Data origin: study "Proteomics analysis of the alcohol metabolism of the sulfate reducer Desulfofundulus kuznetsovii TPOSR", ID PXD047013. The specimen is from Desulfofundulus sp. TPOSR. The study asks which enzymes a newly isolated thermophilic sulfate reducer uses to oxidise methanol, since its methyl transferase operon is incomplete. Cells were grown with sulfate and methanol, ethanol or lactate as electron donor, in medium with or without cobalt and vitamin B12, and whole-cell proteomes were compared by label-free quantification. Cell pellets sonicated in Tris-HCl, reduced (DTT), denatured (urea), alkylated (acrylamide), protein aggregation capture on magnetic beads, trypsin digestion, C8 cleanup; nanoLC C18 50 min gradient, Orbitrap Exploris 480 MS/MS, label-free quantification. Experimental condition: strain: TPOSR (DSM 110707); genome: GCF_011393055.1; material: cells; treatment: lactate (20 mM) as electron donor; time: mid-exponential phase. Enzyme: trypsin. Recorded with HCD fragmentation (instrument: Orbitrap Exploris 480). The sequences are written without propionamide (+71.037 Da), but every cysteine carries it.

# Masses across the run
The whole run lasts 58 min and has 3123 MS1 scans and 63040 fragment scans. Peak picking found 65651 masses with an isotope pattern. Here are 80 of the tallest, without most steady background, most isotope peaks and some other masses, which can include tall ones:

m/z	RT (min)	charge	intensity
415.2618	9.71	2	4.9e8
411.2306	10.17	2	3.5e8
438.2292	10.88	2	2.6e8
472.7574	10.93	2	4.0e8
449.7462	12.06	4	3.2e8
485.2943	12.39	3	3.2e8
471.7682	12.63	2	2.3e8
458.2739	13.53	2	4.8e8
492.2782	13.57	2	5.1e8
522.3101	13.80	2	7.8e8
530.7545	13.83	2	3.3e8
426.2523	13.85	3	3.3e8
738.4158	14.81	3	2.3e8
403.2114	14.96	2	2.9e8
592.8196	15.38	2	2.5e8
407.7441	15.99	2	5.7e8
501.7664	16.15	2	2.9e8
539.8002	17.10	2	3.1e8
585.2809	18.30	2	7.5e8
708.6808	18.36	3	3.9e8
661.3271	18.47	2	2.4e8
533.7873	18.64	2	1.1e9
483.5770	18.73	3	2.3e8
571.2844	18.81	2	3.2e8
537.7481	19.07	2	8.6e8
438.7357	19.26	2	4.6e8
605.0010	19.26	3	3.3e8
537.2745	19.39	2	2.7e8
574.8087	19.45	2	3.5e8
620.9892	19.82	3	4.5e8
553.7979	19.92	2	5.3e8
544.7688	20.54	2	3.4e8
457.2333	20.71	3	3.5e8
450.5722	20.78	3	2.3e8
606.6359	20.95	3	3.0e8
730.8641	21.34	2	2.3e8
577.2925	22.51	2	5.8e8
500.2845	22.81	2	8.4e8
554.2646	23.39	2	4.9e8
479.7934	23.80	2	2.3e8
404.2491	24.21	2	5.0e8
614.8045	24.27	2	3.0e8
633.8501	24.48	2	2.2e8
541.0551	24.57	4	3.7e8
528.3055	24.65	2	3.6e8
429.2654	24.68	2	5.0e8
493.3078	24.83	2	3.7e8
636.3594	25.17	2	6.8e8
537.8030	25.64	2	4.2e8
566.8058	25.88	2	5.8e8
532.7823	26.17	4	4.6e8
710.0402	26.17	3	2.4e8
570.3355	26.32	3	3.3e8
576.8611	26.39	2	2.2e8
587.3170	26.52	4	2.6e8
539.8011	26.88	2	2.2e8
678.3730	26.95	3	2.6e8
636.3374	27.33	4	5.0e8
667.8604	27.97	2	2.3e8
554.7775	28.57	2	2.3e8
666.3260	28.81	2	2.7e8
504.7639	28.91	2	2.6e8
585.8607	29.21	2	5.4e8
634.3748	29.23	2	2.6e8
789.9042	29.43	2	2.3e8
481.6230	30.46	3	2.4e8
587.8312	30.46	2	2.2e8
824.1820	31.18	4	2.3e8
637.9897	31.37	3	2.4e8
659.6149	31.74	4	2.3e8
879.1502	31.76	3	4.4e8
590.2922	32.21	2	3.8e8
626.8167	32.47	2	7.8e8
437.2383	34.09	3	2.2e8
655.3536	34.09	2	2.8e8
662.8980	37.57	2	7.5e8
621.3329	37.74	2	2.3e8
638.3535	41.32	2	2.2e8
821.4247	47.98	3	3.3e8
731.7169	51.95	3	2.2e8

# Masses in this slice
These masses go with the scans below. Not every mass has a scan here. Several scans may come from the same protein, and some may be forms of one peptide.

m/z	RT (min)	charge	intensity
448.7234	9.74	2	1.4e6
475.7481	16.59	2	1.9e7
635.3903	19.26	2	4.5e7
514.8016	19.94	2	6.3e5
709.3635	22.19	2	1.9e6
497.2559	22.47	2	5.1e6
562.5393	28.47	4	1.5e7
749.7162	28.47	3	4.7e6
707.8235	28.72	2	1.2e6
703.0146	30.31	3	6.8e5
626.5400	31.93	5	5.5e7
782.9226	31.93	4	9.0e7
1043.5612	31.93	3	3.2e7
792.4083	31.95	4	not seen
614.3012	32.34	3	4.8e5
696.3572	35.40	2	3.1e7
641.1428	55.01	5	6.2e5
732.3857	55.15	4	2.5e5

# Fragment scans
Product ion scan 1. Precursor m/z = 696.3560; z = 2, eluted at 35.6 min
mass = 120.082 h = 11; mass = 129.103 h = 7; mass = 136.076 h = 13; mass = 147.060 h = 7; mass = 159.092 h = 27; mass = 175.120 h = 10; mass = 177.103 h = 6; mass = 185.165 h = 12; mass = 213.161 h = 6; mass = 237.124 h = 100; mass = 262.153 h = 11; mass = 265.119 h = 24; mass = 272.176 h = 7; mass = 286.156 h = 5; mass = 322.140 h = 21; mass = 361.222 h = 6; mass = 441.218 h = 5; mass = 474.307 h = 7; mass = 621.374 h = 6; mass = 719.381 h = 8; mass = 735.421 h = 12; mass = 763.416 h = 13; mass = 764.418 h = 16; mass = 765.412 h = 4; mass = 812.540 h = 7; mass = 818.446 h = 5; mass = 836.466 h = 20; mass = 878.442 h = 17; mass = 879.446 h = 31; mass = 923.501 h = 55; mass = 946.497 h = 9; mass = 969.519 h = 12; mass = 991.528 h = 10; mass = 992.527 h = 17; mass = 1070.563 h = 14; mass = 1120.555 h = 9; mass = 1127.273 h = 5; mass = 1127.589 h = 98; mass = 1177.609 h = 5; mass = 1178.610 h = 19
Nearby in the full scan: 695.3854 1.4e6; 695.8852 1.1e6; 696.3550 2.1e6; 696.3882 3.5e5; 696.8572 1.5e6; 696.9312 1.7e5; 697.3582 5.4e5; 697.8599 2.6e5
Interpreted peaks:
- y1-18, 129.103
- Imm-W, 159.092
- y6, 719.381
- y7, 818.446
- y9, 946.497
- y10, 1120.555
Hits:
- TGLCGAVSWLDAK - 0.90
Protein: CO-methylating acetyl-CoA synthase (SAMN02745219_00980, A0A1M6DN89, Desulfofundulus thermosubterraneus)

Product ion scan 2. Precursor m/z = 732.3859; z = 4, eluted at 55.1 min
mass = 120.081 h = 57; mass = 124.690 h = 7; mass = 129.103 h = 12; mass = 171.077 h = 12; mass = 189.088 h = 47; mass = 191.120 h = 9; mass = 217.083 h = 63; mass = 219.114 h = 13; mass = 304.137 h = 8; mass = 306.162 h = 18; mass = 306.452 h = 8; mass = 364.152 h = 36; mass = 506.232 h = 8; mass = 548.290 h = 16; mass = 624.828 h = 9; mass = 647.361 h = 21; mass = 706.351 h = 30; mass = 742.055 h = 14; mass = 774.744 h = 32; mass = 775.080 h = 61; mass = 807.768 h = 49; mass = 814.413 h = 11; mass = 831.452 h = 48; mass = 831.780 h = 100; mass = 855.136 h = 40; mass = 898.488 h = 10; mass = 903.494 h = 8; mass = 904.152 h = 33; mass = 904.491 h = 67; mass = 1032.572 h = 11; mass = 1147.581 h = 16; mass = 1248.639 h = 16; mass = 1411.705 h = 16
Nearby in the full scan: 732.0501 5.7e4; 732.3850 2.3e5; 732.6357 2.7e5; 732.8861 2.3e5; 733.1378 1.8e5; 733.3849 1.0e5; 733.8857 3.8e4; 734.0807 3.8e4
Interpreted peaks:
- Imm-F, 120.081
- a2, 189.088
- internal FA-28, 191.120
- b2, 217.083
- internal FA, 219.114
- y2, 306.162
- b3, 364.152
- b5, 506.232
- y4, 548.290
- y10(2+), 624.828
- y5, 647.361
- y11(2+), 706.351
- y19(3+), 774.744
- y19(3+) isotope, 775.080
- y20(3+), 807.768
- b22(3+), 831.452
- b22(3+) isotope, 831.780
- y22(3+), 855.136
- y7, 903.494
- y23(3+), 904.152
- y23(3+) isotope, 904.491
- y8, 1032.572
- y9, 1147.581
- y10, 1248.639
- y11, 1411.705
Hits:
- SEFAAVVDRVQVTIYTDEQKVLEMR - 0.99
Protein: CO-methylating acetyl-CoA synthase (SAMN02745219_00980, A0A1M6DN89, Desulfofundulus thermosubterraneus)

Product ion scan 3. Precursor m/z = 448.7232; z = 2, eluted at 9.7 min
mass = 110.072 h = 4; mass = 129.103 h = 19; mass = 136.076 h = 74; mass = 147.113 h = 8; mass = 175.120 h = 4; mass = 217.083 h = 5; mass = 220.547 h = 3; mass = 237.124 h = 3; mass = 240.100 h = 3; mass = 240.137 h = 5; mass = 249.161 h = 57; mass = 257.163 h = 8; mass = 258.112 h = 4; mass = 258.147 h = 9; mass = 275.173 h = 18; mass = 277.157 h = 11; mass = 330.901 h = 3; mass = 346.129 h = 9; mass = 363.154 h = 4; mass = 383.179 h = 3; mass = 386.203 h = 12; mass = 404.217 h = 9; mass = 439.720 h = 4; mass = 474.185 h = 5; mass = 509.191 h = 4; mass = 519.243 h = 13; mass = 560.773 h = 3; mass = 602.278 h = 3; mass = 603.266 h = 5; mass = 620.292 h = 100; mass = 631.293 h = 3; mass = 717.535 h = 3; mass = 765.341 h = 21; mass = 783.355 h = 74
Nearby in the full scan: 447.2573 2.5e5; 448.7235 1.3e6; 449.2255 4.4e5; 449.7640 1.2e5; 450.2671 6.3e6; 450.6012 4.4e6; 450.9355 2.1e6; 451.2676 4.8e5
Interpreted peaks:
- y1-18, 129.103
- Imm-Y, 136.076
- y1, 147.113
- internal TD, 217.083
- internal EQ-18, 240.100
- a2, 249.161
- y2-18, 257.163
- internal EQ, 258.112
- y2-17, 258.147
- y2, 275.173
- b2, 277.157
- internal TDE, 346.129
- y6-18(2+), 383.179
- y3-18, 386.203
- y3, 404.217
- precursor-18(2+), 439.720
- internal TDEQ, 474.185
- internal YTDE, 509.191
- y4, 519.243
- y5-18, 602.278
- y5-17, 603.266
- y5, 620.292
- y6-18, 765.341
- y6, 783.355
Hits:
- IYTDEQK - 0.99
Protein: CO-methylating acetyl-CoA synthase (SAMN02745219_00980, A0A1M6DN89, Desulfofundulus thermosubterraneus)

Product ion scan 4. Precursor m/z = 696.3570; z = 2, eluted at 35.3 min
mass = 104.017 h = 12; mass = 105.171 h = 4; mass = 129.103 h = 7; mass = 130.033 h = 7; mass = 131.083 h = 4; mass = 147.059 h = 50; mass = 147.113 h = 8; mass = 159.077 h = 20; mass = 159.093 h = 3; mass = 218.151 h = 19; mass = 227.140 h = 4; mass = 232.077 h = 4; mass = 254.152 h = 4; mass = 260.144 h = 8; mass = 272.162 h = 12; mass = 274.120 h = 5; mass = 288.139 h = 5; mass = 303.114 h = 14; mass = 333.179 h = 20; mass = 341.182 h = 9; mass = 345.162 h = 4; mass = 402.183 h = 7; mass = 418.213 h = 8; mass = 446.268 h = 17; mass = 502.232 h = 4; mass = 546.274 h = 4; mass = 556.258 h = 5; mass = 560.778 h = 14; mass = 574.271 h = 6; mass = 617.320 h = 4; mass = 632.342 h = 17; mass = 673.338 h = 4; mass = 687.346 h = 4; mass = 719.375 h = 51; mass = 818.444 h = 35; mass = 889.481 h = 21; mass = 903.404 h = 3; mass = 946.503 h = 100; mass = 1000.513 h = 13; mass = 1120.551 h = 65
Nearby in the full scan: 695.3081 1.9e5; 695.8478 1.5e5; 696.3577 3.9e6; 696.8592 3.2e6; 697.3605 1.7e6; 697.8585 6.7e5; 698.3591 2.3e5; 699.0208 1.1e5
Same precursor as scan 1 and at about the same time. Shared peaks include that scan's y6, y7, y9 and y10.
Interpreted peaks:
- y1-18, 129.103
- a2, 131.083
- y1, 147.113
- b2, 159.077
- Imm-W, 159.093
- y2, 218.151
- internal CG, 232.077
- b3-18, 254.152
- internal LC-28, 260.144
- b3, 272.162
- internal SW, 274.120
- internal LC, 288.139
- internal CGA, 303.114
- y3, 333.179
- internal GLC, 345.162
- internal GLCG, 402.183
- internal SWLD, 502.232
- a6, 546.274
- b6-18, 556.258
- y10(2+), 560.778
- b6, 574.271
- y11(2+), 617.320
- y5, 632.342
- b7, 673.338
- precursor-18(2+), 687.346
- y6, 719.375
- y7, 818.444
- y8, 889.481
- y9, 946.503
- y10, 1120.551
Hits:
- TGLCGAVSWLDAK - 0.99
Protein: CO-methylating acetyl-CoA synthase (SAMN02745219_00980, A0A1M6DN89, Desulfofundulus thermosubterraneus)

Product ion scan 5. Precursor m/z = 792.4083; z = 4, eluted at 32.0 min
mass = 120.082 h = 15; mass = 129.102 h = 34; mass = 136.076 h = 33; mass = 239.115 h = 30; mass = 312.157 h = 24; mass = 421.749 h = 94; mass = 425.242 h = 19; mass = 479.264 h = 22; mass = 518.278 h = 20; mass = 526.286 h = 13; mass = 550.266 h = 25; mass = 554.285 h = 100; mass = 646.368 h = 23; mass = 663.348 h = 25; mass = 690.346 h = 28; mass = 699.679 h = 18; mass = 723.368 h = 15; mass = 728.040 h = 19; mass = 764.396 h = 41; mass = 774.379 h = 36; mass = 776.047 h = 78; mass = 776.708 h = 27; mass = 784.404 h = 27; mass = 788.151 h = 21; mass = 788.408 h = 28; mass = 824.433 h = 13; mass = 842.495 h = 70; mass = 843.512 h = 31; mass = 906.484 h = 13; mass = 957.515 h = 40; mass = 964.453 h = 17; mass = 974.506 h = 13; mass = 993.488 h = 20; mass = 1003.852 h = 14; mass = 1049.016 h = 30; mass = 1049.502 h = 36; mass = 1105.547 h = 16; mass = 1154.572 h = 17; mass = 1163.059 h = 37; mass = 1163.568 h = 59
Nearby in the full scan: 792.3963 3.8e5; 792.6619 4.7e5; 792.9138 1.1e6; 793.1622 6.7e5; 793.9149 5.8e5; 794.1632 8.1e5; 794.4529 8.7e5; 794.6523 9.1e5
Interpreted peaks:
- y1-18, 129.102
- Imm-Y, 136.076
- internal DPV, 312.157
- y7(2+), 421.749
- internal IDPV, 425.242
- y8(2+), 479.264
- y4, 518.278
- y5, 646.368
- b19(3+), 699.679
- precursor-17(4+), 788.151
- precursor-17(4+) isotope, 788.408
- y7, 842.495
- y8, 957.515
- b19(2+), 1049.016
- b20(2+), 1105.547
- b21-17(2+), 1154.572
- b21(2+), 1163.059
- b21(2+) isotope, 1163.568
Hits:
- ASYEINPHGPNQPIKLEGLIDPVKGQWK with a calcium ion in place of two protons (+37.947 Da); the site is not settled - 0.40
- something unlisted - 0.60
Protein: CO-methylating acetyl-CoA synthase (SAMN02745219_00980, A0A1M6DN89, Desulfofundulus thermosubterraneus), if the peptide is right

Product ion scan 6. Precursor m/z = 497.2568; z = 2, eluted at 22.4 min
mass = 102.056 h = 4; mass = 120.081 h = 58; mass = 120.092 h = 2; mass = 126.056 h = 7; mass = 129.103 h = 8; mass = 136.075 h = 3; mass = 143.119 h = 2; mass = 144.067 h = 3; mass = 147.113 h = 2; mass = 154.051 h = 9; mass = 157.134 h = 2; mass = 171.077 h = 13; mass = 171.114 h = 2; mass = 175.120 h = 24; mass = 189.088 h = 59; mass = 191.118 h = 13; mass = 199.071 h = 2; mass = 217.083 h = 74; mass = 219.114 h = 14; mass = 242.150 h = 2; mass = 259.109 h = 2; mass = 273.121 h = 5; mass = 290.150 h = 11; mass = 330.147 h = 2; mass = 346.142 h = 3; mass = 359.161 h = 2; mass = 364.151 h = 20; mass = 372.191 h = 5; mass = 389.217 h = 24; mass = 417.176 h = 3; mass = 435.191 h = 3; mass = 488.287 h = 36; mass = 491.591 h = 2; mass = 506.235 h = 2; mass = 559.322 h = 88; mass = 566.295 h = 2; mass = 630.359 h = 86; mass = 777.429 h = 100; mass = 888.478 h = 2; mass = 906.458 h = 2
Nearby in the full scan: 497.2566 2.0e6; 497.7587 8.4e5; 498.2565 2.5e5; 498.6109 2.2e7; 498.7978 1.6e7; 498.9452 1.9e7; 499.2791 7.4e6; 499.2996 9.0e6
Interpreted peaks:
- Imm-E, 102.056
- Imm-F, 120.081
- internal AV-28, 143.119
- internal AV, 171.114
- y1, 175.120
- a2, 189.088
- internal FA-28, 191.118
- b2-18, 199.071
- b2, 217.083
- internal FA, 219.114
- internal AAV, 242.150
- y2-17, 273.121
- y2, 290.150
- b3-18, 346.142
- b3, 364.151
- y3-17, 372.191
- y3, 389.217
- b4-18, 417.176
- b4, 435.191
- y4, 488.287
- y5, 559.322
- y6, 630.359
- y7, 777.429
- y8, 906.458
Hits:
- SEFAAVVDR - 0.99
Protein: CO-methylating acetyl-CoA synthase (SAMN02745219_00980, A0A1M6DN89, Desulfofundulus thermosubterraneus)

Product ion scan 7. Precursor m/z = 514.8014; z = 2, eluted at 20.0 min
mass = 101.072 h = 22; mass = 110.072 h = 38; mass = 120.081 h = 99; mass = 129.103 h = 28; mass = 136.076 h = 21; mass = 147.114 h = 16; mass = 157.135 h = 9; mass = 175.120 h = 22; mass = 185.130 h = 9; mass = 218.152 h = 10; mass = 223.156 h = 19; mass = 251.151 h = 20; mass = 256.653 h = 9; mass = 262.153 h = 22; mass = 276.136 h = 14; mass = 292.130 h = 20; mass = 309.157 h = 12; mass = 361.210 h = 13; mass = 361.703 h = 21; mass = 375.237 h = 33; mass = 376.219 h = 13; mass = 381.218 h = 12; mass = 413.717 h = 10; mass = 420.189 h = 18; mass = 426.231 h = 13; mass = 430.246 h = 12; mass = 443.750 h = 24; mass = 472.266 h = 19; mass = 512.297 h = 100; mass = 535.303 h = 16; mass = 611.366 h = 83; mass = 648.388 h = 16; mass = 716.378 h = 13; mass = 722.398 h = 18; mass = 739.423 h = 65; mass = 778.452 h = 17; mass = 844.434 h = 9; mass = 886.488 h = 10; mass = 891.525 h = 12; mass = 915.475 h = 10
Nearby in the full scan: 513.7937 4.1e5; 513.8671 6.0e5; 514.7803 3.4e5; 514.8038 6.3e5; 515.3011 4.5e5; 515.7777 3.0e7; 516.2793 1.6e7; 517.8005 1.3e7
Interpreted peaks:
- Imm-H, 110.072
- y1-18, 129.103
- Imm-Y, 136.076
- y1, 147.114
- y2, 218.152
- a2, 223.156
- b2, 251.151
- y3, 381.218
- b5, 535.303
- b6, 648.388
- y7, 778.452
- y8, 891.525
Hits:
- HLGNILYAK - 0.99
Protein: CO-methylating acetyl-CoA synthase (SAMN02745219_00980, A0A1M6DN89, Desulfofundulus thermosubterraneus)
Apparently also in the isolation window: SGFQVHLSR (2+, m/z 515.78): y1 175.120, y2 262.153, b3 292.130, y3 375.237, b4 420.189, y4 512.297, y5 611.366, y6 739.423

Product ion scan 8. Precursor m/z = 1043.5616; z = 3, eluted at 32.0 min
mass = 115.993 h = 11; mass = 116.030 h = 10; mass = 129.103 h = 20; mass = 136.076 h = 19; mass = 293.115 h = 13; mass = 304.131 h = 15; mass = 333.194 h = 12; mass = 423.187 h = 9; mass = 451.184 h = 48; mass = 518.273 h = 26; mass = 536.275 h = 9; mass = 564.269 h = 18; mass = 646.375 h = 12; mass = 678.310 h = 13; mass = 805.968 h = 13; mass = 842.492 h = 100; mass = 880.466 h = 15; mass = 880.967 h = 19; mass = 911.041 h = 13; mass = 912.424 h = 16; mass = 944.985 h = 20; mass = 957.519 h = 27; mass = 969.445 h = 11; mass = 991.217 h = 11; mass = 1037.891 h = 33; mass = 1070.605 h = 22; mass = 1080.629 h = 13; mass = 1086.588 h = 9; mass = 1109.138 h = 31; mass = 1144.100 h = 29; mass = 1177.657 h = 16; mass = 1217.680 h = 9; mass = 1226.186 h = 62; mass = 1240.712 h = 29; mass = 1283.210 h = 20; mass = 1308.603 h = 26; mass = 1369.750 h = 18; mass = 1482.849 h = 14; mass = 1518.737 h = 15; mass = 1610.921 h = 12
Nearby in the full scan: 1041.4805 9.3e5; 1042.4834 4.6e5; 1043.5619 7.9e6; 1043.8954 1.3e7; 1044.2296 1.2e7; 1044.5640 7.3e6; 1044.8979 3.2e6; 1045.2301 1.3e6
Interpreted peaks:
- y1-18, 129.103
- Imm-Y, 136.076
- internal YE, 293.115
- b3-18, 304.131
- y2, 333.194
- a4, 423.187
- b4, 451.184
- y4, 518.273
- a5, 536.275
- b5, 564.269
- y5, 646.375
- b6, 678.310
- y14(2+), 805.968
- y7, 842.492
- b16(2+), 880.466
- b16(2+) isotope, 880.967
- y16(2+), 911.041
- b8, 912.424
- b17(2+), 944.985
- y8, 957.519
- b9, 969.445
- precursor-17(3+), 1037.891
- y9, 1070.605
- y19(2+), 1080.629
- b20(2+), 1086.588
- y20(2+), 1109.138
- b21(2+), 1144.100
- y21(2+), 1177.657
- y22-17(2+), 1217.680
- y22(2+), 1226.186
- y11, 1240.712
- y23(2+), 1283.210
- b12, 1308.603
- y12, 1369.750
- y13, 1482.849
- b14, 1518.737
- y14, 1610.921
Hits:
- ASYEINPHGPNQPIKLEGLIDPVKGQWK - 0.99
Protein: CO-methylating acetyl-CoA synthase (SAMN02745219_00980, A0A1M6DN89, Desulfofundulus thermosubterraneus)

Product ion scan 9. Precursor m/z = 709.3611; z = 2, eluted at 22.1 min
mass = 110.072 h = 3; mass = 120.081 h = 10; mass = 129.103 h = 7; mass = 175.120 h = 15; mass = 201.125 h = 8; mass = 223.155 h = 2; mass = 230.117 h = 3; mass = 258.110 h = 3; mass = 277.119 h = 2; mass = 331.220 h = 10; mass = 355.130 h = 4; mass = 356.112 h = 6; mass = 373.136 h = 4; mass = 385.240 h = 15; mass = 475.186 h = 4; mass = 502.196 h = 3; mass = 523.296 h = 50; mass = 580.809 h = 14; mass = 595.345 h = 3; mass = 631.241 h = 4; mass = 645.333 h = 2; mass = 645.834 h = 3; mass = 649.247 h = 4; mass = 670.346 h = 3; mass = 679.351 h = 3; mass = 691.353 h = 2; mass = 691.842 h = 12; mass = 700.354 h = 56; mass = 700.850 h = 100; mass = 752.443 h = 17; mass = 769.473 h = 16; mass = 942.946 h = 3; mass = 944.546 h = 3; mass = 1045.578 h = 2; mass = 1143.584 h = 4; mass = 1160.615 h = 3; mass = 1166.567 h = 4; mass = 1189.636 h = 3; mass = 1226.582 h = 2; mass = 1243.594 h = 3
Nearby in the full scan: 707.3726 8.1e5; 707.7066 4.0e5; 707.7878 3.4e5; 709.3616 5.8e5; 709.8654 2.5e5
Interpreted peaks:
- Imm-F, 120.081
- y1, 175.120
- a2, 230.117
- b2, 258.110
- internal FE, 277.119
- y2, 331.220
- b3-18, 355.130
- b3-17, 356.112
- b3, 373.136
- y6(2+), 385.240
- b4-18, 502.196
- y8(2+), 523.296
- y9(2+), 580.809
- b5-18, 631.241
- y10(2+), 645.333
- y10(2+) isotope, 645.834
- b5, 649.247
- precursor-18(2+), 700.354
- precursor-17(2+), 700.850
- y6-17, 752.443
- y6, 769.473
- y8, 1045.578
- y9-17, 1143.584
- y9, 1160.615
- b10-17, 1226.582
- b10, 1243.594
Hits:
- QEDFEPVLERR - 0.99
Protein: CO-methylating acetyl-CoA synthase (SAMN02745219_00980, A0A1M6DN89, Desulfofundulus thermosubterraneus)

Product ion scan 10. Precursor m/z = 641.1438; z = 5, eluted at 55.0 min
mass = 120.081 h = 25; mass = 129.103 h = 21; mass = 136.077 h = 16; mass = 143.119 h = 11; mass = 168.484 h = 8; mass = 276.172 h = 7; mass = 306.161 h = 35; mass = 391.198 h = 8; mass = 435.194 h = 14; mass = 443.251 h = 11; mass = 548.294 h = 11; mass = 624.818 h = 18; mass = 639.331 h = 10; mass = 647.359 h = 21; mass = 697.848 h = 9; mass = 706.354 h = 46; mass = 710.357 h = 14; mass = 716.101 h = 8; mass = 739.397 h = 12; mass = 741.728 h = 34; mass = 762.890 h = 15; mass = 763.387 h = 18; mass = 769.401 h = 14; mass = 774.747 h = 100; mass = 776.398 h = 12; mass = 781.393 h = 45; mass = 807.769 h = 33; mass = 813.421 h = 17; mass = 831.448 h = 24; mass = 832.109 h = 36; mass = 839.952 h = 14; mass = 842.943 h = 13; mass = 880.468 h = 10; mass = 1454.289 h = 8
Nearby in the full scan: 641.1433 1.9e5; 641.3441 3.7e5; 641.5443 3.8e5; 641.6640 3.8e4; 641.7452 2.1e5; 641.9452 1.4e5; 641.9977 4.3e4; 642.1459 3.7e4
Against scan 2, this peptide measures about 275.17 Da heavier. Shared peaks include that scan's y2, y4, y5, y10(2+), y11(2+), y19(3+) and y20(3+). Moved by the same mass: that scan's b5 to 781.393 (b7 here).
Interpreted peaks:
- Imm-F, 120.081
- Imm-Y, 136.077
- b2, 276.172
- y2, 306.161
- b7(2+), 391.198
- y7-18(2+), 443.251
- y4, 548.294
- y10(2+), 624.818
- y5, 647.359
- y11-17(2+), 697.848
- y11(2+), 706.354
- b6, 710.357
- b13(2+), 739.397
- y18(3+), 741.728
- y12(2+), 762.890
- b7-18, 763.387
- y19(3+), 774.747
- b7, 781.393
- y20(3+), 807.769
- y13(2+), 813.421
- y21(3+), 831.448
- b8, 880.468
Hits:
- FKSEFAAVVDRVQVTIYTDEQKVLEMR - 0.99
Protein: CO-methylating acetyl-CoA synthase (SAMN02745219_00980, A0A1M6DN89, Desulfofundulus thermosubterraneus)

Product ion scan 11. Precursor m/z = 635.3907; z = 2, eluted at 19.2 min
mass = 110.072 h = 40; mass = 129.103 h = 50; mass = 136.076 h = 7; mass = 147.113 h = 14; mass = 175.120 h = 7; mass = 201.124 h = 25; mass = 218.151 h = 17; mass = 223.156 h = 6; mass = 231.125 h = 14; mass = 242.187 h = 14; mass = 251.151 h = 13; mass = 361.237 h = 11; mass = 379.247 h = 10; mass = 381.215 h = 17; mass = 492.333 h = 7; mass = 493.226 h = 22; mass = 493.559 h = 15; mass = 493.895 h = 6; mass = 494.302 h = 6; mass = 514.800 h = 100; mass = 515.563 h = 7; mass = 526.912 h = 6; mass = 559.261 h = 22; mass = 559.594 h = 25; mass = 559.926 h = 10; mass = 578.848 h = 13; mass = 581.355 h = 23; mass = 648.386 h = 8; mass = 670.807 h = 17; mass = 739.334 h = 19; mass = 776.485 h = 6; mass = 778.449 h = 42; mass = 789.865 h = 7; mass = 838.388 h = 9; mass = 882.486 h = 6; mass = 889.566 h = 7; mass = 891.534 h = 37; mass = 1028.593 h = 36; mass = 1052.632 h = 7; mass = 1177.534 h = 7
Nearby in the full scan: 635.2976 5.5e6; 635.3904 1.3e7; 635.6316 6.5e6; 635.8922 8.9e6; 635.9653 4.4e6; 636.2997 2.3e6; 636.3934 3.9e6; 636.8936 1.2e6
Compared with scan 7, the neutral mass is about 241.18 Da heavier. Shared peaks include scan 7's y1, y2, y3, y7 and y8. Moved by the same mass: that scan's b2 to 492.333 (b4 here), b5 to 776.485 (b7 here), b6 to 889.566 (b8 here).
Interpreted peaks:
- Imm-H, 110.072
- y1-18, 129.103
- Imm-Y, 136.076
- y1, 147.113
- y2-17, 201.124
- y2, 218.151
- internal HL-28, 223.156
- b2, 242.187
- internal HL, 251.151
- b3-18, 361.237
- b3, 379.247
- y3, 381.215
- b4, 492.333
- y4, 494.302
- y9(2+), 514.800
- y10(2+), 578.848
- b7, 776.485
- y7, 778.449
- b8, 889.566
- y8, 891.534
- y9, 1028.593
- b9, 1052.632
Hits:
- LKHLGNILYAK - 0.99
Protein: CO-methylating acetyl-CoA synthase (SAMN02745219_00980, A0A1M6DN89, Desulfofundulus thermosubterraneus)

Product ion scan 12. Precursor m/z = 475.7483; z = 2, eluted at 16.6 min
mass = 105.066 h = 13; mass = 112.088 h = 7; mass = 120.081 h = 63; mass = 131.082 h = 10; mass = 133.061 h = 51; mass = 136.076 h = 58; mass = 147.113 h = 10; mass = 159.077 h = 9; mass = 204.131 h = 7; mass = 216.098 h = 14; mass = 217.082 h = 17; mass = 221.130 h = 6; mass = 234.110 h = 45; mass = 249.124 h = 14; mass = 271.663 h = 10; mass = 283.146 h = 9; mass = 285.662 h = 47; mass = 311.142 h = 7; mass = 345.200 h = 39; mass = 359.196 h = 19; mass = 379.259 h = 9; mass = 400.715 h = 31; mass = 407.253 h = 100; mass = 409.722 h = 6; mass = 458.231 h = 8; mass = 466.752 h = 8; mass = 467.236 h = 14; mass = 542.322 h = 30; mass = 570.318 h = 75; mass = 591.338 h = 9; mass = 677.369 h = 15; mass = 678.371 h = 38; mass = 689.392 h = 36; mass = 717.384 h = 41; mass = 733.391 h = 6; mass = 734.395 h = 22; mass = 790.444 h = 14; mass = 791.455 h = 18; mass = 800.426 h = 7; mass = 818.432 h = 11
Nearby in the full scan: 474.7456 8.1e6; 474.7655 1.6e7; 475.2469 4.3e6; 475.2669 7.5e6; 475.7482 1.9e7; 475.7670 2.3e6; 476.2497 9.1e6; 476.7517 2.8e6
Interpreted peaks:
- Imm-R-17, 112.088
- Imm-F, 120.081
- y1, 133.061
- Imm-Y, 136.076
- y2-18, 216.098
- y2-17, 217.082
- internal FT-28, 221.130
- y2, 234.110
- internal FT, 249.124
- internal YF-28, 283.146
- b4(2+), 285.662
- internal YF, 311.142
- b5(2+), 359.196
- a3, 379.259
- b6-18(2+), 400.715
- b3, 407.253
- b6(2+), 409.722
- precursor-17(2+), 467.236
- a4, 542.322
- b4, 570.318
- a5, 689.392
- b5, 717.384
- a6, 790.444
- b6-18, 800.426
- b6, 818.432
Hits:
- RIHYFTN - 0.90
Protein: CO-methylating acetyl-CoA synthase (SAMN02745219_00980, A0A1M6DN89, Desulfofundulus thermosubterraneus)

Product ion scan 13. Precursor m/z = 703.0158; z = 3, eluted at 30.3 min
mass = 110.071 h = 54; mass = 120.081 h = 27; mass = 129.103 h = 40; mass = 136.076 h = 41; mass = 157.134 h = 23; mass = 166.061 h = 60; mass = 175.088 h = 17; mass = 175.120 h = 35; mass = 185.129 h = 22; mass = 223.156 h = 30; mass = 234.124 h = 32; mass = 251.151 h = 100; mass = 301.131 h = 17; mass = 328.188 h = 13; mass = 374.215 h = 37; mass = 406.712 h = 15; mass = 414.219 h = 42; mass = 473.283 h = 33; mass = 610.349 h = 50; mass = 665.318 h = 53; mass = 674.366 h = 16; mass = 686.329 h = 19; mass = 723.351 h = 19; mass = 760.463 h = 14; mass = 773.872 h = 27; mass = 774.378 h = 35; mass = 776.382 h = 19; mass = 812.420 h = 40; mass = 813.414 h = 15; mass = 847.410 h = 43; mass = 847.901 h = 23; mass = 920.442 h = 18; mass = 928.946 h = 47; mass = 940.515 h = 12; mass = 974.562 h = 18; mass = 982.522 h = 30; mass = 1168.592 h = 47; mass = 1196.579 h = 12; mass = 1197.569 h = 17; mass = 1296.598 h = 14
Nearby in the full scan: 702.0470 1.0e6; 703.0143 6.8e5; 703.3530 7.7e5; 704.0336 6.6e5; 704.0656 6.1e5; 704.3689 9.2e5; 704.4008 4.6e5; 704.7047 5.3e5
Interpreted peaks:
- Imm-H, 110.071
- Imm-F, 120.081
- Imm-Y, 136.076
- y1, 175.120
- a2, 223.156
- b2, 251.151
- internal HY, 301.131
- y3, 374.215
- y6(2+), 406.712
- b3, 414.219
- y4, 473.283
- y5, 610.349
- y16(3+), 665.318
- y12(2+), 723.351
- y13(2+), 773.872
- y13(2+) isotope, 774.378
- b6, 776.382
- y6, 812.420
- y14(2+), 847.410
- y15-17(2+), 920.442
- y15(2+), 928.946
- y8, 982.522
- y10, 1168.592
Hits:
- IHYFTNYGEGLW[Oxidation]HVAQR - 0.90
Protein: CO-methylating acetyl-CoA synthase (SAMN02745219_00980, A0A1M6DN89, Desulfofundulus thermosubterraneus)

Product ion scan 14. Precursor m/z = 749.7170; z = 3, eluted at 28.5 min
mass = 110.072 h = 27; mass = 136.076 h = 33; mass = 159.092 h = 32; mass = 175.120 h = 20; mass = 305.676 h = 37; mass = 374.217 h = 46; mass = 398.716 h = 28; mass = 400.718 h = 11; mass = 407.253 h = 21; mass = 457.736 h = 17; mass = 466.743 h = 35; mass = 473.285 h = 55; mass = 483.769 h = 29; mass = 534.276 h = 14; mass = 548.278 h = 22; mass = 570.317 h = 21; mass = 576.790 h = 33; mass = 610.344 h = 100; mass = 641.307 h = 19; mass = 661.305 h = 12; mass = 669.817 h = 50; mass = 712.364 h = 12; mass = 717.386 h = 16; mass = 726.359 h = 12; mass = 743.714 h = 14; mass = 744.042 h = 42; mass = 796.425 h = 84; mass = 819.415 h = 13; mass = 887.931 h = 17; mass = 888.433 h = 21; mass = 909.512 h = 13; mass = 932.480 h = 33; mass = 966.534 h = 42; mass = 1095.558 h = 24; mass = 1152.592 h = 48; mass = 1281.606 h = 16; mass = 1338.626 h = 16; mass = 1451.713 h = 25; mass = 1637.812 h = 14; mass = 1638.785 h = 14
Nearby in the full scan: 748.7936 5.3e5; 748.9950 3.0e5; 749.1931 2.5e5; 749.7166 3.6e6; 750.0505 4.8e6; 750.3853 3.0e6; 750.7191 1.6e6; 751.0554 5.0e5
Compared with scan 12, this peptide measures about 1296.65 Da heavier. Shared peaks include that scan's b3, b4 and b5.
Interpreted peaks:
- Imm-H, 110.072
- Imm-Y, 136.076
- Imm-W, 159.092
- y1, 175.120
- y5(2+), 305.676
- y3, 374.217
- y6(2+), 398.716
- b6-18(2+), 400.718
- b3, 407.253
- b7-18(2+), 457.736
- b7(2+), 466.743
- y4, 473.285
- y8(2+), 483.769
- b8(2+), 548.278
- b4, 570.317
- b9(2+), 576.790
- y5, 610.344
- b10(2+), 641.307
- b11-17(2+), 661.305
- b11(2+), 669.817
- b5, 717.386
- b12(2+), 726.359
- precursor-18(3+), 743.714
- precursor-17(3+), 744.042
- y6, 796.425
- b14(2+), 887.931
- b14(2+) isotope, 888.433
- y7, 909.512
- b7, 932.480
- y8, 966.534
- y10, 1152.592
- b10, 1281.606
- b11, 1338.626
- b12, 1451.713
Hits:
- RIHYFTNYGEGLWHVAQR - 0.99
Protein: CO-methylating acetyl-CoA synthase (SAMN02745219_00980, A0A1M6DN89, Desulfofundulus thermosubterraneus)

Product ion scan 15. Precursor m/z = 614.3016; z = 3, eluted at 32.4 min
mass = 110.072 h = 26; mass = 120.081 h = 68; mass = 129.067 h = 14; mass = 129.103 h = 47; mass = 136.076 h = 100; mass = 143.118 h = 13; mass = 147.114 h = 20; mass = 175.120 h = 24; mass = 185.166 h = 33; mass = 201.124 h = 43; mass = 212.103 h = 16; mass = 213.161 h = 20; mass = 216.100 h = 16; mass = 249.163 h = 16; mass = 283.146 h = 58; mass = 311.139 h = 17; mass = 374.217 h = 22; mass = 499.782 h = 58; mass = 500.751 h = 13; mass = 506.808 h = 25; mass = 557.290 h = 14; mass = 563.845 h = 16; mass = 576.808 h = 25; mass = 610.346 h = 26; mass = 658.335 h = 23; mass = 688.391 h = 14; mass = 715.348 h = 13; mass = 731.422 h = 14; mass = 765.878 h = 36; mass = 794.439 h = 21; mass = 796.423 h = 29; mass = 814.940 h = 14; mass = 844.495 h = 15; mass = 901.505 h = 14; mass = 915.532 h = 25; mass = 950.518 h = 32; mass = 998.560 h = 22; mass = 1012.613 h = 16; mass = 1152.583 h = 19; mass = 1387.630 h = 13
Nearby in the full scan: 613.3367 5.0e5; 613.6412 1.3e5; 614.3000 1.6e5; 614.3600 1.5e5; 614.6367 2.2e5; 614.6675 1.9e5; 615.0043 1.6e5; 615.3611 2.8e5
Relative to scan 14, this peptide measures about 406.25 Da lighter. Shared peaks include scan 14's y1, y3, y5, y6 and y10. Shifted by that mass: scan 14's b5 to 311.139 (b2 here).
Interpreted peaks:
- Imm-H, 110.072
- Imm-F, 120.081
- Imm-Y, 136.076
- y1, 175.120
- internal TN, 216.100
- a2, 283.146
- b2, 311.139
- y3, 374.217
- y10(2+), 576.808
- y5, 610.346
- y11(2+), 658.335
- y12(2+), 715.348
- y13(2+), 765.878
- y6, 796.423
- y10, 1152.583
Hits:
- YFTNYGEGLWHVAQR - 0.99
Protein: CO-methylating acetyl-CoA synthase (SAMN02745219_00980, A0A1M6DN89, Desulfofundulus thermosubterraneus)

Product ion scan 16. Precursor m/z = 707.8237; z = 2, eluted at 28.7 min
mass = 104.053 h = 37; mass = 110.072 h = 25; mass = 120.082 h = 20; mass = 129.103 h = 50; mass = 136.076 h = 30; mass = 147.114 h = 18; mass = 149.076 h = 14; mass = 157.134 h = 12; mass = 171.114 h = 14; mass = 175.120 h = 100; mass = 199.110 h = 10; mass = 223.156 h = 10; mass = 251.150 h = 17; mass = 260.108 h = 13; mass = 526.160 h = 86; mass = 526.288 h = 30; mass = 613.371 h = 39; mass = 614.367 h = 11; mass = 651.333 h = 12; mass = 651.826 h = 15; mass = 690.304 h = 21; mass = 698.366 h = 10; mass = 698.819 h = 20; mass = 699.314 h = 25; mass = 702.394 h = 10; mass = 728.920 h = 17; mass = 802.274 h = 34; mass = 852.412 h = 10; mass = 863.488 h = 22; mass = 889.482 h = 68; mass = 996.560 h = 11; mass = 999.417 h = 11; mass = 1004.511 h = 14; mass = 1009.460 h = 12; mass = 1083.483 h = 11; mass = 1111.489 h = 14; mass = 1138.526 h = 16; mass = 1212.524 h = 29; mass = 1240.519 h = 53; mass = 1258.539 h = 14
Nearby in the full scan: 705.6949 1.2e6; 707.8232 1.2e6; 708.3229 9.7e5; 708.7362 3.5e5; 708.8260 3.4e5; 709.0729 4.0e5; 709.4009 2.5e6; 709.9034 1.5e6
Interpreted peaks:
- Imm-M, 104.053
- Imm-F, 120.082
- y1, 175.120
- b2, 260.108
- b4, 526.160
- y5, 613.371
- precursor-18(2+), 698.819
- precursor-17(2+), 699.314
- b6, 802.274
- y7, 889.482
- y8, 1004.511
- a9, 1083.483
- b9, 1111.489
- a10, 1212.524
- b10, 1240.519
Hits:
- MQEDFEPVLER, carrying a sodium ion in place of a proton (+21.982 Da) at an undetermined site - 0.90
Protein: CO-methylating acetyl-CoA synthase (SAMN02745219_00980, A0A1M6DN89, Desulfofundulus thermosubterraneus)

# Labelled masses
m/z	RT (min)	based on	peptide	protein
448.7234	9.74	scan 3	IYTDEQK	CO-methylating acetyl-CoA synthase (A0A1M6DN89)
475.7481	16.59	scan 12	RIHYFTN	CO-methylating acetyl-CoA synthase (A0A1M6DN89)
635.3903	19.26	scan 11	LKHLGNILYAK	CO-methylating acetyl-CoA synthase (A0A1M6DN89)
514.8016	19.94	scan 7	HLGNILYAK	CO-methylating acetyl-CoA synthase (A0A1M6DN89)
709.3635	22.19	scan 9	QEDFEPVLERR	CO-methylating acetyl-CoA synthase (A0A1M6DN89)
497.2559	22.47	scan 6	SEFAAVVDR	CO-methylating acetyl-CoA synthase (A0A1M6DN89)
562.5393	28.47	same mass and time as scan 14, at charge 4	RIHYFTNYGEGLWHVAQR	CO-methylating acetyl-CoA synthase (A0A1M6DN89)
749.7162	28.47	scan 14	RIHYFTNYGEGLWHVAQR	CO-methylating acetyl-CoA synthase (A0A1M6DN89)
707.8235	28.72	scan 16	MQEDFEPVLER with a sodium ion in place of a proton (+21.982 Da) (unlocalised)	CO-methylating acetyl-CoA synthase (A0A1M6DN89)
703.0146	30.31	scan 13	IHYFTNYGEGLW[Oxidation]HVAQR	CO-methylating acetyl-CoA synthase (A0A1M6DN89)
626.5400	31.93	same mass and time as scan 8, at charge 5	ASYEINPHGPNQPIKLEGLIDPVKGQWK	CO-methylating acetyl-CoA synthase (A0A1M6DN89)
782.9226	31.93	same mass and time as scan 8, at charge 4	ASYEINPHGPNQPIKLEGLIDPVKGQWK	CO-methylating acetyl-CoA synthase (A0A1M6DN89)
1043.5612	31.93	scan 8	ASYEINPHGPNQPIKLEGLIDPVKGQWK	CO-methylating acetyl-CoA synthase (A0A1M6DN89)
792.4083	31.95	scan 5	ASYEINPHGPNQPIKLEGLIDPVKGQWK + a calcium ion in place of two protons (+37.947 Da) (site open) (only a guess)	CO-methylating acetyl-CoA synthase (A0A1M6DN89), if the peptide is right
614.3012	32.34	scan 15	YFTNYGEGLWHVAQR	CO-methylating acetyl-CoA synthase (A0A1M6DN89)
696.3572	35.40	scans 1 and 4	TGLCGAVSWLDAK	CO-methylating acetyl-CoA synthase (A0A1M6DN89)
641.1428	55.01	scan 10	FKSEFAAVVDRVQVTIYTDEQKVLEMR	CO-methylating acetyl-CoA synthase (A0A1M6DN89)
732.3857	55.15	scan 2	SEFAAVVDRVQVTIYTDEQKVLEMR	CO-methylating acetyl-CoA synthase (A0A1M6DN89)

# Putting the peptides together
- Scans 1, 2, 3, 4, 6, 7, 8, 9, 10, 11, 12, 13, 14, 15 and 16: 14 peptides of CO-methylating acetyl-CoA synthase (SAMN02745219_00980, A0A1M6DN89, Desulfofundulus thermosubterraneus). These scans cover residues 398-426, 444-481 and 528-568 of its 732 residues. Scan 5 may belong here too.